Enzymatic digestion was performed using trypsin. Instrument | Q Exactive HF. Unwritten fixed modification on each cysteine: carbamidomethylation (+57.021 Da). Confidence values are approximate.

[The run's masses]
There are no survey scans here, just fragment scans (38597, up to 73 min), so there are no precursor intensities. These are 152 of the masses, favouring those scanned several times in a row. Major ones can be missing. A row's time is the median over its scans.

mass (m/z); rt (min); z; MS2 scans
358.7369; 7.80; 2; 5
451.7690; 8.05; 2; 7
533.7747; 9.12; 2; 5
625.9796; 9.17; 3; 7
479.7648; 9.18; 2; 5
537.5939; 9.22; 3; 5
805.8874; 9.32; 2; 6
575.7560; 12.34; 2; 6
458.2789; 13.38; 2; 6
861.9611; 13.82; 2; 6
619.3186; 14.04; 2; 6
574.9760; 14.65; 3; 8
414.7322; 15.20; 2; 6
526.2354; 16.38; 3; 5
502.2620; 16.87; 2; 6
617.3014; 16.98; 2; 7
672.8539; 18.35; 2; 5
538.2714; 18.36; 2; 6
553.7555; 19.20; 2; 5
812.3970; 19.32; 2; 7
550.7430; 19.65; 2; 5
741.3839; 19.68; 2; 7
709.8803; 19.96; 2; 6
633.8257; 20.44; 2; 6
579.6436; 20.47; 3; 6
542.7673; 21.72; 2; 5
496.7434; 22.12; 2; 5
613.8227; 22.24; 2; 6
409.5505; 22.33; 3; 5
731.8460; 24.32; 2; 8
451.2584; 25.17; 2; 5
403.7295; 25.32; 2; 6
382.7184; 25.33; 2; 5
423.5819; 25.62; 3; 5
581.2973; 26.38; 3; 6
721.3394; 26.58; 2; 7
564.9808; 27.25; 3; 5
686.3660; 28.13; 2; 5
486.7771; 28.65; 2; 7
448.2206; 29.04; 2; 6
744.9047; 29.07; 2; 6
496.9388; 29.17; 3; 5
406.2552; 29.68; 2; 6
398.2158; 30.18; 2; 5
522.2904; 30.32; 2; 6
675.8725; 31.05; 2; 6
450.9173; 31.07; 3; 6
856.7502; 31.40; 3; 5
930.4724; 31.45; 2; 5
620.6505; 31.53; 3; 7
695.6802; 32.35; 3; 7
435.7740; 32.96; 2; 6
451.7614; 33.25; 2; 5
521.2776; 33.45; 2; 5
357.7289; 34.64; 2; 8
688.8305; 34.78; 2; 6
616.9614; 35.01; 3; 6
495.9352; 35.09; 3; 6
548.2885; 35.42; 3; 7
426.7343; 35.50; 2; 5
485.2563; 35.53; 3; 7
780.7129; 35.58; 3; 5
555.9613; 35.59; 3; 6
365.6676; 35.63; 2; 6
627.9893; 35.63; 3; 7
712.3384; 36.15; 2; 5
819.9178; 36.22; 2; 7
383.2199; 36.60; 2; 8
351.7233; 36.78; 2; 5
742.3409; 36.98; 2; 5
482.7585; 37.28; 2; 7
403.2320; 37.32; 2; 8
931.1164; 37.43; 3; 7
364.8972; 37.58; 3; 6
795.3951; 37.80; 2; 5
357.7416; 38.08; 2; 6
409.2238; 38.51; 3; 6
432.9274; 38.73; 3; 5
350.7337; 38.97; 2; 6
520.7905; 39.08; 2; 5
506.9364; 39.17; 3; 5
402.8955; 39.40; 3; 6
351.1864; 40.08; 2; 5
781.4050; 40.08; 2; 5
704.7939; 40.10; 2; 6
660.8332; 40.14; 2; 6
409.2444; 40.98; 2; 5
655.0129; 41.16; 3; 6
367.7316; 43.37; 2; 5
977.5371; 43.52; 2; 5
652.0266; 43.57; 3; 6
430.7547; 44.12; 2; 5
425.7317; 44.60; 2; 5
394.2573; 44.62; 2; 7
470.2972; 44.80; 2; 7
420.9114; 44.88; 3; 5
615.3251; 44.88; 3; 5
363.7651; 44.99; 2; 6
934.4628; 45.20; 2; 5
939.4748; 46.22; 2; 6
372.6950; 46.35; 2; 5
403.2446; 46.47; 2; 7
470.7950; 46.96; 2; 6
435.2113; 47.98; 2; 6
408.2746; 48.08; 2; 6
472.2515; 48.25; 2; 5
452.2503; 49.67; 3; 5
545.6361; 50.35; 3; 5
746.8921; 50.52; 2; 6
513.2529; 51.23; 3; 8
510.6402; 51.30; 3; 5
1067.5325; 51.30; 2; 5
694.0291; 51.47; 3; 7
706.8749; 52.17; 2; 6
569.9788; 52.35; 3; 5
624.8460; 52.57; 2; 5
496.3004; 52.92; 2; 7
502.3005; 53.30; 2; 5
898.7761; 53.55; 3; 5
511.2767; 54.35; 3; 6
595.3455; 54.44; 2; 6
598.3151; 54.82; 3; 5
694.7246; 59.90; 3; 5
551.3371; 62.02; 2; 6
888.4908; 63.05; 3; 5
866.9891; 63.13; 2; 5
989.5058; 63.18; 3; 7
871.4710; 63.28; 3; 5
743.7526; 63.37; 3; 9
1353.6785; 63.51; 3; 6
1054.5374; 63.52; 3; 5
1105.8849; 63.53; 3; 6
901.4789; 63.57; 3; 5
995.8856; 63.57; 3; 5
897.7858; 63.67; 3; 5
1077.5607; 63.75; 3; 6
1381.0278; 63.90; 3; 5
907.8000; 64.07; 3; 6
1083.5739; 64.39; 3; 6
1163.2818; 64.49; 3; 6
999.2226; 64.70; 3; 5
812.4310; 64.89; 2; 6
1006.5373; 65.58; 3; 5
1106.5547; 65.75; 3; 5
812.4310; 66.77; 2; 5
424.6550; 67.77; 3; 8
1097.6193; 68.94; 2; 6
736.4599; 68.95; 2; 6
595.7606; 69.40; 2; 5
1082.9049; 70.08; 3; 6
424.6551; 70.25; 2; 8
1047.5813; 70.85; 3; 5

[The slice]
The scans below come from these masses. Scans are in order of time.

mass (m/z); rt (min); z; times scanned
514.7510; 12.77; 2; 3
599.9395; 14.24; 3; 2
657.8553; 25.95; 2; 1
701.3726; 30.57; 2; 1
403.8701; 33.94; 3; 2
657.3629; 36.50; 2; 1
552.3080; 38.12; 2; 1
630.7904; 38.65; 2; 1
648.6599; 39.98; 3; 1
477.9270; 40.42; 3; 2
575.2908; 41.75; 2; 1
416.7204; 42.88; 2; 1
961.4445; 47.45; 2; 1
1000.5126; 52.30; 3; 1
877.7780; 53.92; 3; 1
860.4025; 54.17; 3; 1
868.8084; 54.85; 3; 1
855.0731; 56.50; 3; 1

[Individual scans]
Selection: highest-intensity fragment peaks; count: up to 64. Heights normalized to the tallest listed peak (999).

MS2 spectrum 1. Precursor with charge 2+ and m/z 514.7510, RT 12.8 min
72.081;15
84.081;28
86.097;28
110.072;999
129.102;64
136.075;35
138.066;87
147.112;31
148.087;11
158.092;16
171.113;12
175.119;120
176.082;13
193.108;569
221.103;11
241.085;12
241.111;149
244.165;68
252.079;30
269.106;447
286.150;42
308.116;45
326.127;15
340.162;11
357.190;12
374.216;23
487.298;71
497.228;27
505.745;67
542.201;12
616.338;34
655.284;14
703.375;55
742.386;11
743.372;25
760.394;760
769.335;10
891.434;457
What each peak is: 110.072 -> H immonium | 760.394 -> y7 | 891.434 -> y8 | 269.106 -> b2 | 241.111 -> a2 | 175.119 -> y1 | 487.298 -> y4 | 505.745 -> precursor-H2O^2 | 703.375 -> y6 | 308.116 -> b3-H2O | 286.150 -> y2-NH3 | 616.338 -> y5 | 86.097 -> L/I immonium | 743.372 -> y7-NH3 | 374.216 -> y3 | 158.092 -> y1-NH3 | 326.127 -> b3 | 655.284 -> b6 | 542.201 -> b5 | 357.190 -> y3-NH3 | 742.386 -> y7-H2O
Sequence: HMGSELAQR (prob. 99%)

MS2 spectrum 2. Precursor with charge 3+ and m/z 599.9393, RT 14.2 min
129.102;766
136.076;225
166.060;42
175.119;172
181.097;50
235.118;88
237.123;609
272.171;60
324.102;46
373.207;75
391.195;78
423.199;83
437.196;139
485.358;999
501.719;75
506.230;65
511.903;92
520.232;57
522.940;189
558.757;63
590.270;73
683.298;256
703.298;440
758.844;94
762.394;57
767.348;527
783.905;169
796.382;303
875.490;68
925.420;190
What each peak is: 237.123 -> a2 | 767.348 -> y13^2 | 703.298 -> y12^2 | 796.382 -> y6 | 683.298 -> y5 | 136.076 -> Y immonium | 925.420 -> y7 | 175.119 -> y1 | 437.196 -> b8^2 | 758.844 -> y13-NH3^2 | 511.903 -> y13^3 | 391.195 -> y3 | 501.719 -> b9^2 | 520.232 -> y4
Sequence: TYKGGNDHEIYESER (prob. 99%)

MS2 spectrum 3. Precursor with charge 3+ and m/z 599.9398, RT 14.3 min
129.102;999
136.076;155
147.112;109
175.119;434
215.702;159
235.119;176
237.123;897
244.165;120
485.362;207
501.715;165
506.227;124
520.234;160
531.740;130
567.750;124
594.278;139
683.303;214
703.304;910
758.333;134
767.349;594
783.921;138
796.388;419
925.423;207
The same precursor as scan 2 and at about the same time. The peaks in common include that scan's b9^2, y1, y4, y5, y6, y7, y12^2 and y13^2.
What each peak is: 703.304 -> y12^2 | 237.123 -> a2 | 767.349 -> y13^2 | 175.119 -> y1 | 796.388 -> y6 | 683.303 -> y5 | 925.423 -> y7 | 501.715 -> b9^2 | 520.234 -> y4 | 136.076 -> Y immonium | 758.333 -> y13-H2O^2 | 531.740 -> y8^2
Sequence: TYKGGNDHEIYESER (prob. 99%)

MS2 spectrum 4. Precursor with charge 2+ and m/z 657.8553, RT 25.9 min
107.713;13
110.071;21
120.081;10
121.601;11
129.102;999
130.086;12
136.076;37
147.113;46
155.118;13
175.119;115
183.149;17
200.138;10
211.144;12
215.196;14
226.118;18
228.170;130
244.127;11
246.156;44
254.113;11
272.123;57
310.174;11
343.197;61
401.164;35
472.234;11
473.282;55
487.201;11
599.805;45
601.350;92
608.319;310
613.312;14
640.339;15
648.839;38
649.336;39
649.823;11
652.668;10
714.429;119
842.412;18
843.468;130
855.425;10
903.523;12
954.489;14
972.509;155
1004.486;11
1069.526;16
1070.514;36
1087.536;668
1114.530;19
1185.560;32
What each peak is: 1087.536 -> y9 | 608.319 -> y10^2 | 972.509 -> y8 | 228.170 -> b2 | 843.468 -> y7 | 714.429 -> y6 | 175.119 -> y1 | 343.197 -> b3 | 473.282 -> y4 | 599.805 -> y10-NH3^2 | 246.156 -> y2 | 649.336 -> precursor-NH3^2 | 1070.514 -> y9-NH3 | 1069.526 -> y9-H2O | 211.144 -> b2-NH3 | 487.201 -> int DEEL | 244.127 -> int KD
Sequence: VKDEELQNLAR (prob. 99%)

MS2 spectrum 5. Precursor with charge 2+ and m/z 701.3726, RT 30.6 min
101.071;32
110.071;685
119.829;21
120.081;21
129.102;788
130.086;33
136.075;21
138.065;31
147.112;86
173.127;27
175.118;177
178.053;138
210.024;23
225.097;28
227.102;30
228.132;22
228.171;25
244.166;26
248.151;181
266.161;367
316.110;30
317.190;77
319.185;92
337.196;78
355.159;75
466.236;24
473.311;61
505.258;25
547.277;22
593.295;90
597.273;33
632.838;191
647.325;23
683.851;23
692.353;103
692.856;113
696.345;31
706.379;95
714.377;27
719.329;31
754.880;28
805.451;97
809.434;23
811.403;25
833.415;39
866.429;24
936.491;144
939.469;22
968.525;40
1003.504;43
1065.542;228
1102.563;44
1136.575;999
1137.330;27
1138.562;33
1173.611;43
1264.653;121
What each peak is: 1136.575 -> y10 | 110.071 -> H immonium | 266.161 -> b2 | 1065.542 -> y9 | 632.838 -> y11^2 | 248.151 -> b2-H2O | 175.118 -> y1 | 936.491 -> y8 | 1264.653 -> y11 | 692.856 -> precursor-NH3^2 | 692.353 -> precursor-H2O^2 | 805.451 -> y7 | 706.379 -> y6 | 319.185 -> b3-H2O | 593.295 -> y5 | 337.196 -> b3 | 317.190 -> y3 | 1138.562 -> b10-H2O | 597.273 -> b5 | 696.345 -> b6 | 466.236 -> b4 | 809.434 -> b7 | 939.469 -> b8-NH3 | 120.081 -> F immonium
Sequence: HKAEMVIFEAAR (prob. 99%)

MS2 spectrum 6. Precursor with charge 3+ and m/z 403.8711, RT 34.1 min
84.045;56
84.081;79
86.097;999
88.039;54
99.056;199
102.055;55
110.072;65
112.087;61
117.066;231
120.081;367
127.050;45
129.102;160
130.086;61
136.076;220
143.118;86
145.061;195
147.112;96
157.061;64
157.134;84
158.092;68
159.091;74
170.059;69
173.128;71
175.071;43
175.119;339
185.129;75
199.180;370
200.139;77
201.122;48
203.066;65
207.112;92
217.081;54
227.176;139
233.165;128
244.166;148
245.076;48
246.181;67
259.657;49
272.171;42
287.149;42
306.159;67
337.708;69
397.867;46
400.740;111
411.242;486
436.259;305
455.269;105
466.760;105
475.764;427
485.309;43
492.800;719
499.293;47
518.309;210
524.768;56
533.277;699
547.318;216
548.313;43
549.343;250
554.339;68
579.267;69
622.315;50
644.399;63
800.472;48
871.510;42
What each peak is: 533.277 -> y8^2 | 411.242 -> y6^2 | 475.764 -> y7^2 | 120.081 -> F immonium | 175.119 -> y1 | 117.066 -> a2 | 518.309 -> y4 | 145.061 -> b2 | 466.760 -> y7-H2O^2 | 337.708 -> y5^2 | 158.092 -> y1-NH3 | 112.087 -> R-NH3 immonium | 524.768 -> y8-NH3^2 | 84.045 -> E-H2O immonium | 102.055 -> E immonium | 88.039 -> D immonium | 259.657 -> y4^2 | 397.867 -> precursor-H2O^3 | 127.050 -> b2-H2O
Sequence: GSDEFRPFVR (prob. 95%)

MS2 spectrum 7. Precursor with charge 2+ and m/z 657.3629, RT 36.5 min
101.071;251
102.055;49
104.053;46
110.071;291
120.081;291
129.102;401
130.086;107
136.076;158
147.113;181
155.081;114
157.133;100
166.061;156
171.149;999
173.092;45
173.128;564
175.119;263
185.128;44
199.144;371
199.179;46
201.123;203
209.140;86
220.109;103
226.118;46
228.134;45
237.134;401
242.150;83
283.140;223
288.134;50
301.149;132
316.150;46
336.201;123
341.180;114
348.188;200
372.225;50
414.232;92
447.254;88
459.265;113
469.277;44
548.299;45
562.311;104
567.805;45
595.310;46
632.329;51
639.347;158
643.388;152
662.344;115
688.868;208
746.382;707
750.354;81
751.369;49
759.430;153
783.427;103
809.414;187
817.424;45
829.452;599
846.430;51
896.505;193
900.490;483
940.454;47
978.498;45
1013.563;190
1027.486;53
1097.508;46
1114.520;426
What each peak is: 829.452 -> y8 | 900.490 -> y9 | 175.119 -> y1 | 101.071 -> Q immonium | 283.140 -> b3-H2O | 643.388 -> y6 | 301.149 -> b3 | 155.081 -> b2-H2O | 459.265 -> y4 | 562.311 -> y11-H2O^2 | 414.232 -> b4 | 242.150 -> int LAG | 102.055 -> E immonium | 173.092 -> b2
Sequence: ATQLAGEAIANVR (prob. 99%)

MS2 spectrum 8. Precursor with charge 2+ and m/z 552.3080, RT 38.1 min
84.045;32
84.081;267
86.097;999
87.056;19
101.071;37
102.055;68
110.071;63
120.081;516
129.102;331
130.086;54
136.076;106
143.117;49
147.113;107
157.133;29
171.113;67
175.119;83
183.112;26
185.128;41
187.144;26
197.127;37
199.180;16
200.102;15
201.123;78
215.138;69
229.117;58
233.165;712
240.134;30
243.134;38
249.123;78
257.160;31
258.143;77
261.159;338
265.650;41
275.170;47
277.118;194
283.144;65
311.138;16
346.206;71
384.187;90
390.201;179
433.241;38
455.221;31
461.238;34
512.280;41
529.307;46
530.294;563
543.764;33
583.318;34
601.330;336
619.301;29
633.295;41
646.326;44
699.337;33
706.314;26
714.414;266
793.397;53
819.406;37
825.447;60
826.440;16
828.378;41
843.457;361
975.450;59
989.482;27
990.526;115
What each peak is: 86.097 -> L/I immonium | 233.165 -> a2 | 530.294 -> y5 | 120.081 -> F immonium | 843.457 -> y8 | 261.159 -> b2 | 601.330 -> y6 | 129.102 -> y1-H2O | 84.081 -> K-NH3 immonium | 714.414 -> y7 | 277.118 -> int FE | 390.201 -> b3 | 990.526 -> y9 | 147.113 -> y1 | 384.187 -> int PSAQ | 249.123 -> int FE-CO | 258.143 -> y2-NH3 | 346.206 -> y3 | 215.138 -> int EI-CO | 102.055 -> E immonium | 825.447 -> y8-H2O | 130.086 -> y1-NH3 | 275.170 -> y2 | 265.650 -> y5^2 | 185.128 -> int IA | 512.280 -> y5-H2O | 243.134 -> int EI | 433.241 -> y4 | 101.071 -> Q immonium | 461.238 -> int FEIA | 583.318 -> y6-H2O | 84.045 -> E-H2O immonium | 257.160 -> y2-H2O | 157.133 -> int IA-CO | 200.102 -> int AQ
Sequence: IFEIAPSAQK (prob. 99%)

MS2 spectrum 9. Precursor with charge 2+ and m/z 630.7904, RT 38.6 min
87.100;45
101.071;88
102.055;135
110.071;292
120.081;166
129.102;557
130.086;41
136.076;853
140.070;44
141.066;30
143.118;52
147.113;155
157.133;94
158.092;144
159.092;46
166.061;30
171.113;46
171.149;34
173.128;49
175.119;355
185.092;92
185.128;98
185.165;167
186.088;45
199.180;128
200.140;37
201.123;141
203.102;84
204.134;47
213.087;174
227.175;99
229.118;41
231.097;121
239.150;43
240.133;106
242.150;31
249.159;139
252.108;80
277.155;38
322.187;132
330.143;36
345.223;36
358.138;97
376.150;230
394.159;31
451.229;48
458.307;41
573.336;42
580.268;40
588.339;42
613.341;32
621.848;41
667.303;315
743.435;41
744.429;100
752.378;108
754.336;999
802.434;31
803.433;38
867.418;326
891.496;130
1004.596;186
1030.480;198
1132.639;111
What each peak is: 754.336 -> y6 | 136.076 -> Y immonium | 175.119 -> y1 | 867.418 -> y7 | 667.303 -> y5 | 376.150 -> b3-H2O | 1030.480 -> y8 | 213.087 -> b2-H2O | 120.081 -> F immonium | 158.092 -> y1-NH3 | 201.123 -> int LS | 249.159 -> int YL-CO | 102.055 -> a1 | 322.187 -> y2 | 231.097 -> b2 | 203.102 -> a2 | 173.128 -> int LS-CO | 451.229 -> y3 | 580.268 -> y4 | 277.155 -> int YL | 394.159 -> b3
Sequence: ETYLSSEEFR (prob. 99%)

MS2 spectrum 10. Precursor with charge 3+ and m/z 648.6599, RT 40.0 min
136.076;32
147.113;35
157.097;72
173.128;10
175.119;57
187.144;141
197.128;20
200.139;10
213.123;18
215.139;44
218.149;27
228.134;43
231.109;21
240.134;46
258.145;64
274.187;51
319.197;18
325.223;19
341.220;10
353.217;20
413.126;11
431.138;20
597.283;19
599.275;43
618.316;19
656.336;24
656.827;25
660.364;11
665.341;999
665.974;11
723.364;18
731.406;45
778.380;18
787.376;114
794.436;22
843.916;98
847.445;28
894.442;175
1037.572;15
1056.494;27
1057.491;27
What each peak is: 665.341 -> y11^2 | 894.442 -> y15^2 | 187.144 -> int TL-CO | 787.376 -> y13^2 | 843.916 -> y14^2 | 157.097 -> b2 | 258.145 -> b3 | 175.119 -> y1 | 274.187 -> y2 | 240.134 -> b3-H2O | 731.406 -> y6 | 215.139 -> int TL | 599.275 -> int PRTED | 656.827 -> y11-NH3^2 | 656.336 -> y11-H2O^2 | 353.217 -> b4-H2O | 197.128 -> int TL-H2O | 618.316 -> y5 | 597.283 -> b6-H2O
Sequence: GVTLEDPRTEDLSQEVR (prob. 99%)

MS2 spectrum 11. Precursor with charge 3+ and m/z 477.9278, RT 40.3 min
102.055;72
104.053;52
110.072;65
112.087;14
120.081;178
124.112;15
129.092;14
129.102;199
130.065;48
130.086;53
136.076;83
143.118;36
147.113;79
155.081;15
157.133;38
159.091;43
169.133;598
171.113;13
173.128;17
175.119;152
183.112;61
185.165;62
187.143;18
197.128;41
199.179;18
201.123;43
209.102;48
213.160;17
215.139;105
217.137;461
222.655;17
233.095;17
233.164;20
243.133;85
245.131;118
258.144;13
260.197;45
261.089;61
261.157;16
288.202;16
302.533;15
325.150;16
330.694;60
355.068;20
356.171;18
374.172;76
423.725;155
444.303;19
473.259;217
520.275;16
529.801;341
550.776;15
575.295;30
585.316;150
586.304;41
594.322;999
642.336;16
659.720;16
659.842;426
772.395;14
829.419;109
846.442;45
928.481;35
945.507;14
What each peak is: 594.322 -> y10^2 | 217.137 -> a2 | 659.842 -> y11^2 | 529.801 -> y9^2 | 473.259 -> y8^2 | 423.725 -> y7^2 | 175.119 -> y1 | 585.316 -> y10-H2O^2 | 245.131 -> b2 | 829.419 -> y7-NH3 | 215.139 -> int EL-CO | 243.133 -> int EL | 374.172 -> b3 | 102.055 -> E immonium | 185.165 -> int LV-CO | 261.089 -> int ME | 330.694 -> y5^2 | 104.053 -> M immonium | 846.442 -> y7 | 928.481 -> y8-NH3 | 444.303 -> y3 | 233.095 -> int ME-CO | 213.160 -> int LV | 222.655 -> y3^2 | 288.202 -> y2 | 772.395 -> b7 | 945.507 -> y8 | 112.087 -> R-NH3 immonium
Sequence: LMELVGESERLR (prob. 99%)

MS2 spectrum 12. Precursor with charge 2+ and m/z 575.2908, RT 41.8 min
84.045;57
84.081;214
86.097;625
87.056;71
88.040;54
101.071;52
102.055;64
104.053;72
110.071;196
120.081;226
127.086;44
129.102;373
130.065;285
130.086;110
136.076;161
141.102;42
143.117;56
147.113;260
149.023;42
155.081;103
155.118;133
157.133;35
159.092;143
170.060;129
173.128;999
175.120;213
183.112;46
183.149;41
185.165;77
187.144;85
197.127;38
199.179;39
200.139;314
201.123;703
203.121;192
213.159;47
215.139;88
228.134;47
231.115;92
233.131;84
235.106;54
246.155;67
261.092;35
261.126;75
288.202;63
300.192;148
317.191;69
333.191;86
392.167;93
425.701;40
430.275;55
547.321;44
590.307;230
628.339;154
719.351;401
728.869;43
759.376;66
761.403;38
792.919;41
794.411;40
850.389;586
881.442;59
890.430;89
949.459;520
What each peak is: 173.128 -> a2 | 201.123 -> b2 | 86.097 -> L/I immonium | 850.389 -> y7 | 949.459 -> y8 | 719.351 -> y6 | 590.307 -> y5 | 175.120 -> y1 | 203.121 -> int VM-CO | 300.192 -> b3 | 231.115 -> int VM | 185.165 -> int IV-CO | 104.053 -> M immonium | 317.191 -> y3 | 246.155 -> y2 | 102.055 -> E immonium | 84.045 -> E-H2O immonium | 430.275 -> y4 | 213.159 -> int IV | 183.112 -> b2-H2O | 425.701 -> y7^2 | 261.092 -> int ME
Sequence: SIVMECLAAR (prob. 99%)

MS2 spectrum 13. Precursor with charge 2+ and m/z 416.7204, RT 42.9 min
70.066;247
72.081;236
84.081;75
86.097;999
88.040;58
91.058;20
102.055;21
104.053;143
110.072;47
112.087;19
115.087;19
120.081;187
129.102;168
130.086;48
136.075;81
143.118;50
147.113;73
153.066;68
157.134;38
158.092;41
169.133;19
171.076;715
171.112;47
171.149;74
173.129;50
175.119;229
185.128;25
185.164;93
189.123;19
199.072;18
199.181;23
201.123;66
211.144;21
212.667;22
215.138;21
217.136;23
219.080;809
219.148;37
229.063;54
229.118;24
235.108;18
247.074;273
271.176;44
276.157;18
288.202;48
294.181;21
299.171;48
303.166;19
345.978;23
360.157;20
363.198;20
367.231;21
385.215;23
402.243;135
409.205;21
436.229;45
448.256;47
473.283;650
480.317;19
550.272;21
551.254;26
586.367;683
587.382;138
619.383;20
What each peak is: 86.097 -> L/I immonium | 219.080 -> a2 | 586.367 -> y5 | 473.283 -> y4 | 247.074 -> b2 | 175.119 -> y1 | 104.053 -> M immonium | 402.243 -> y3 | 88.040 -> a1 | 229.063 -> b2-H2O | 288.202 -> y2 | 299.171 -> int LAN | 271.176 -> y2-NH3 | 158.092 -> y1-NH3 | 157.134 -> int LA-CO | 185.128 -> int LA | 385.215 -> y3-NH3 | 360.157 -> b3 | 112.087 -> R-NH3 immonium
Sequence: DMLANLR (prob. 80%)

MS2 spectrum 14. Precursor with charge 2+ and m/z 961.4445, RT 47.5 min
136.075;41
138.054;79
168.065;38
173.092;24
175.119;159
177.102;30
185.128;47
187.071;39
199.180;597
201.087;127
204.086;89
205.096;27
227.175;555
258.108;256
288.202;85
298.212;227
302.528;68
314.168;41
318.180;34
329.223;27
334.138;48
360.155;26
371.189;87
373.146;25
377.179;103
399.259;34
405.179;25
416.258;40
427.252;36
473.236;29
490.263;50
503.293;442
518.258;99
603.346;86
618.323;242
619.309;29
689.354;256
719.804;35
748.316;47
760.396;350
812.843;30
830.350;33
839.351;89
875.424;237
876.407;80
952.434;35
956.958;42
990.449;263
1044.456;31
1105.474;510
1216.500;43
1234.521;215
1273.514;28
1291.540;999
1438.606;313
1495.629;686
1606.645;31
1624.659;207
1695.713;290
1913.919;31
What each peak is: 1291.540 -> y12 | 1495.629 -> y14 | 199.180 -> a2 | 227.175 -> b2 | 1105.474 -> y10 | 503.293 -> y4 | 760.396 -> y7 | 1438.606 -> y13 | 1695.713 -> y16 | 990.449 -> y9 | 689.354 -> y6 | 258.108 -> int AEG | 618.323 -> y5 | 875.424 -> y8 | 298.212 -> b3 | 1234.521 -> y11 | 1624.659 -> y15 | 175.119 -> y1 | 201.087 -> int AE | 839.351 -> y16-H2O^2 | 371.189 -> int IAEG | 288.202 -> y2 | 334.138 -> int EGF | 748.316 -> y14^2 | 185.128 -> int IA | 1216.500 -> y11-H2O | 314.168 -> int IAE | 416.258 -> y3 | 187.071 -> int EG | 427.252 -> b4 | 719.804 -> y13^2 | 952.434 -> precursor-H2O^2 | 399.259 -> a4 | 1606.645 -> y15-H2O | 812.843 -> y15^2 | 177.102 -> int GF-CO | 1273.514 -> y12-H2O | 205.096 -> int GF | 405.179 -> int AEGF | 173.092 -> int AE-CO
Sequence: LIAEGFGEDDDAADSQLR (prob. 99%)

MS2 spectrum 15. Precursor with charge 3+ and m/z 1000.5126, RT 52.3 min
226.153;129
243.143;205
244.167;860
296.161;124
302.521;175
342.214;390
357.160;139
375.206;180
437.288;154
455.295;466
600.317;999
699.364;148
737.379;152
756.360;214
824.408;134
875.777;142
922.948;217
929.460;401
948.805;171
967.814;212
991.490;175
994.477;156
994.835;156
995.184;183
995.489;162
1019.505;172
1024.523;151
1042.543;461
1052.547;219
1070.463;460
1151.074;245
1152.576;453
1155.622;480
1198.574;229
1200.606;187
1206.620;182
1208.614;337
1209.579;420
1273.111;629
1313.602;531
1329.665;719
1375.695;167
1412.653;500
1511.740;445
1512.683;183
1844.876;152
What each peak is: 600.317 -> y5 | 244.167 -> y2 | 1329.665 -> y23^2 | 1273.111 -> y22^2 | 1313.602 -> y11 | 1412.653 -> y12 | 1155.622 -> b11 | 455.295 -> b5 | 1042.543 -> b10 | 1070.463 -> y9 | 1511.740 -> y13 | 929.460 -> b9 | 342.214 -> b4 | 1208.614 -> y21^2 | 1151.074 -> y20^2 | 1198.574 -> y10 | 922.948 -> y16^2 | 756.360 -> y13^2 | 243.143 -> int GGK | 1200.606 -> b22^2 | 375.206 -> y3 | 1375.695 -> b13 | 994.835 -> precursor-NH3^3 | 437.288 -> b5-H2O | 737.379 -> y6 | 1844.876 -> y16 | 1024.523 -> b10-H2O | 699.364 -> b7 | 357.160 -> int PQM | 824.408 -> y7 | 226.153 -> y2-H2O
Sequence: VGGKLEDTELIYGIVVDKDMSHPQMPK (prob. 99%)

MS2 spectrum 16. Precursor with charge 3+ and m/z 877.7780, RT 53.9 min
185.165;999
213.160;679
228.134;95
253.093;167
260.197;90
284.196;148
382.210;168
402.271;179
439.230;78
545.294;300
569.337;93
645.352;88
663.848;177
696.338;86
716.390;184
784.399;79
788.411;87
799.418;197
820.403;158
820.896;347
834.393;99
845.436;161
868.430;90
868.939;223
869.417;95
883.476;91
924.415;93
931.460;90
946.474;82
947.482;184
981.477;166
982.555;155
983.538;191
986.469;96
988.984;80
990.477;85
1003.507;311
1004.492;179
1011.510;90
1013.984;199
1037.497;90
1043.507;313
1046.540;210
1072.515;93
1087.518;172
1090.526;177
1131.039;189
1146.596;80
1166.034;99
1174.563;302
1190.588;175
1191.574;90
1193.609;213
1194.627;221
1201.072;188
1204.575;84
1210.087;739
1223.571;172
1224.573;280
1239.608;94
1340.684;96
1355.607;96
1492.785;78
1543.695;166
What each peak is: 185.165 -> a2 | 1210.087 -> y23^2 | 213.160 -> b2 | 1003.507 -> y10 | 1174.563 -> y22^2 | 1193.609 -> b11 | 1046.540 -> b10 | 1013.984 -> y19^2 | 1131.039 -> y21^2 | 1201.072 -> y23-H2O^2 | 716.390 -> y7 | 947.482 -> b9 | 402.271 -> y4 | 1090.526 -> y11 | 1087.518 -> y20^2 | 845.436 -> y8 | 284.196 -> b3 | 834.393 -> y16-NH3^2 | 1166.034 -> y22-NH3^2 | 986.469 -> y10-NH3 | 1340.684 -> b12 | 1072.515 -> y11-H2O | 260.197 -> y2 | 645.352 -> y6 | 1204.575 -> y12 | 946.474 -> y9
Sequence: LVASSFADRVFFSNSGTEANEAAIK (prob. 90%)

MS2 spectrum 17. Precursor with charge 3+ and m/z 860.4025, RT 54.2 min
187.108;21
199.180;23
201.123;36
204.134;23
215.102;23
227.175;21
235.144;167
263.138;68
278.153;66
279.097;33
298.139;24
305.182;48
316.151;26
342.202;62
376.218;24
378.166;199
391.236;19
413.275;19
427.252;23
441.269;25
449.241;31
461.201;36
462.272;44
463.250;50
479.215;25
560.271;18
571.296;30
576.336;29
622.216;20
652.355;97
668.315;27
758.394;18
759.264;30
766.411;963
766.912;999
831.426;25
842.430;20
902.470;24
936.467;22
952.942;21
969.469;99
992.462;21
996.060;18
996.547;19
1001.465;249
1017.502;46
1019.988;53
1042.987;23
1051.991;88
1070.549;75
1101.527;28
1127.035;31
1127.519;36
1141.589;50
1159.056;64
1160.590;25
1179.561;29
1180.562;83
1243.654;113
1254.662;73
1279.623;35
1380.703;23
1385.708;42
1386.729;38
What each peak is: 1001.465 -> y19^2 | 378.166 -> b3 | 235.144 -> a2 | 1243.654 -> y13 | 969.469 -> y19-CH4SO^2 | 1051.991 -> y20^2 | 263.138 -> b2 | 342.202 -> int EVL | 1019.988 -> y20-CH4SO^2 | 463.250 -> y5 | 305.182 -> y3 | 576.336 -> y6 | 1101.527 -> y21^2 | 316.151 -> int DVT | 479.215 -> int YDVT | 376.218 -> y4 | 298.139 -> int DVT-H2O | 1380.703 -> y14 | 1042.987 -> y20-H2O^2 | 204.134 -> y2 | 992.462 -> y19-H2O^2 | 187.108 -> y2-NH3 | 952.942 -> y18^2 | 622.216 -> int PFM[+15.9949]DD | 413.275 -> int VLLS | 560.271 -> b5-H2O
Sequence: VYDVTPFM[+15.9949]DDHPGGDEVLLSATGK (prob. 99%)

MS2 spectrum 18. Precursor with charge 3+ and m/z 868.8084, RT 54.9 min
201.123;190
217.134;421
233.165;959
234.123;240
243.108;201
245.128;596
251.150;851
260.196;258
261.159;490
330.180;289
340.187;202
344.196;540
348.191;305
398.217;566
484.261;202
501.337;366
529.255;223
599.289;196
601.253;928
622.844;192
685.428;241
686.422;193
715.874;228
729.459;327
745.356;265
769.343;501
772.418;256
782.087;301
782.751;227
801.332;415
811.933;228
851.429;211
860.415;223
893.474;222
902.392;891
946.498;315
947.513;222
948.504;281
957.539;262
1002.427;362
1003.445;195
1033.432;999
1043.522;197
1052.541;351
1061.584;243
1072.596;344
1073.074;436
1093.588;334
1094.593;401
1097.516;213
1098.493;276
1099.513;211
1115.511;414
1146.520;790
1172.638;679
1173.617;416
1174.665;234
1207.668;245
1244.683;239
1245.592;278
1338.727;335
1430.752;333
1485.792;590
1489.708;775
What each peak is: nothing assigned
Sequence: no reliable match

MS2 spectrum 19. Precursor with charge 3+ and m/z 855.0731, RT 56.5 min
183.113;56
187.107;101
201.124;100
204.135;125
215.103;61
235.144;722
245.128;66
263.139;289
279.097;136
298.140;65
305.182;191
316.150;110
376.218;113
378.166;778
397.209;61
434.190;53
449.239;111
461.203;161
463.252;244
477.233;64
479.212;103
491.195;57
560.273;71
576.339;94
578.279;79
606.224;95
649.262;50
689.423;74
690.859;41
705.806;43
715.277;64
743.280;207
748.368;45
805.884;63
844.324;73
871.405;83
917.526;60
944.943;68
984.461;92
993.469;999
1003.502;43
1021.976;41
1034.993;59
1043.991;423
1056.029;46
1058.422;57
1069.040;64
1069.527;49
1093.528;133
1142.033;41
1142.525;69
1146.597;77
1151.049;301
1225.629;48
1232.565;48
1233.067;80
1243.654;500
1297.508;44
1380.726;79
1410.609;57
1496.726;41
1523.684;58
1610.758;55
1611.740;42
Relative to scan 17, this peptide measures about 15.99 Da lighter. The peaks in common include scan 17's b3, y2, y3, y4, y5, y6, y13 and y14. Shifted by that mass, divided by the ion's charge: scan 17's y18^2 to 944.943, y19^2 to 993.469, y20^2 to 1043.991, y21^2 to 1093.528.
What each peak is: 993.469 -> y19^2 | 378.166 -> b3 | 235.144 -> a2 | 1243.654 -> y13 | 1043.991 -> y20^2 | 1151.049 -> y22^2 | 263.139 -> b2 | 463.252 -> y5 | 743.280 -> int PFMDDH | 305.182 -> y3 | 279.097 -> int YD | 1093.528 -> y21^2 | 204.135 -> y2 | 376.218 -> y4 | 449.239 -> a4 | 316.150 -> int DVT | 479.212 -> int YDVT | 187.107 -> y2-NH3 | 201.124 -> int VT | 606.224 -> int PFMDD | 576.339 -> y6 | 984.461 -> y19-H2O^2 | 871.405 -> y17^2 | 1233.067 -> y23^2 iso1 | 578.279 -> b5 | 1380.726 -> y14 | 1146.597 -> y12 | 689.423 -> y7 | 560.273 -> b5-H2O | 1142.525 -> y22-NH3^2 | 944.943 -> y18^2 | 245.128 -> b2-H2O | 298.140 -> int DVT-H2O | 477.233 -> b4 | 805.884 -> y16^2 | 215.103 -> int DV | 917.526 -> y9 | 1034.993 -> y20-H2O^2 | 491.195 -> int PFMD | 183.113 -> int VT-H2O | 1610.758 -> y16 | 1232.565 -> y23^2 | 1225.629 -> y13-H2O | 748.368 -> y15^2 | 1142.033 -> y22-H2O^2 | 690.859 -> y14^2
Sequence: VYDVTPFMDDHPGGDEVLLSATGK (prob. 99%)

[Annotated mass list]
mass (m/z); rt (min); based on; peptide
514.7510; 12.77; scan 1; HMGSELAQR
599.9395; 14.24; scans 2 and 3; TYKGGNDHEIYESER
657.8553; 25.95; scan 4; VKDEELQNLAR
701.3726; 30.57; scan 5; HKAEMVIFEAAR
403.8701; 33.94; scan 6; GSDEFRPFVR
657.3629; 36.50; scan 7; ATQLAGEAIANVR
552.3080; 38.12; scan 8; IFEIAPSAQK
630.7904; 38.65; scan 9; ETYLSSEEFR
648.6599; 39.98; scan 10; GVTLEDPRTEDLSQEVR
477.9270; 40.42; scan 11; LMELVGESERLR
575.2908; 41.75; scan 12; SIVMECLAAR
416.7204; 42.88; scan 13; DMLANLR (uncertain)
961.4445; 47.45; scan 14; LIAEGFGEDDDAADSQLR
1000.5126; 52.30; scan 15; VGGKLEDTELIYGIVVDKDMSHPQMPK
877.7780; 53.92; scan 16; LVASSFADRVFFSNSGTEANEAAIK
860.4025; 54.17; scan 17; VYDVTPFM[+15.9949]DDHPGGDEVLLSATGK
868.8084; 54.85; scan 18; not assigned
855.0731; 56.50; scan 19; VYDVTPFMDDHPGGDEVLLSATGK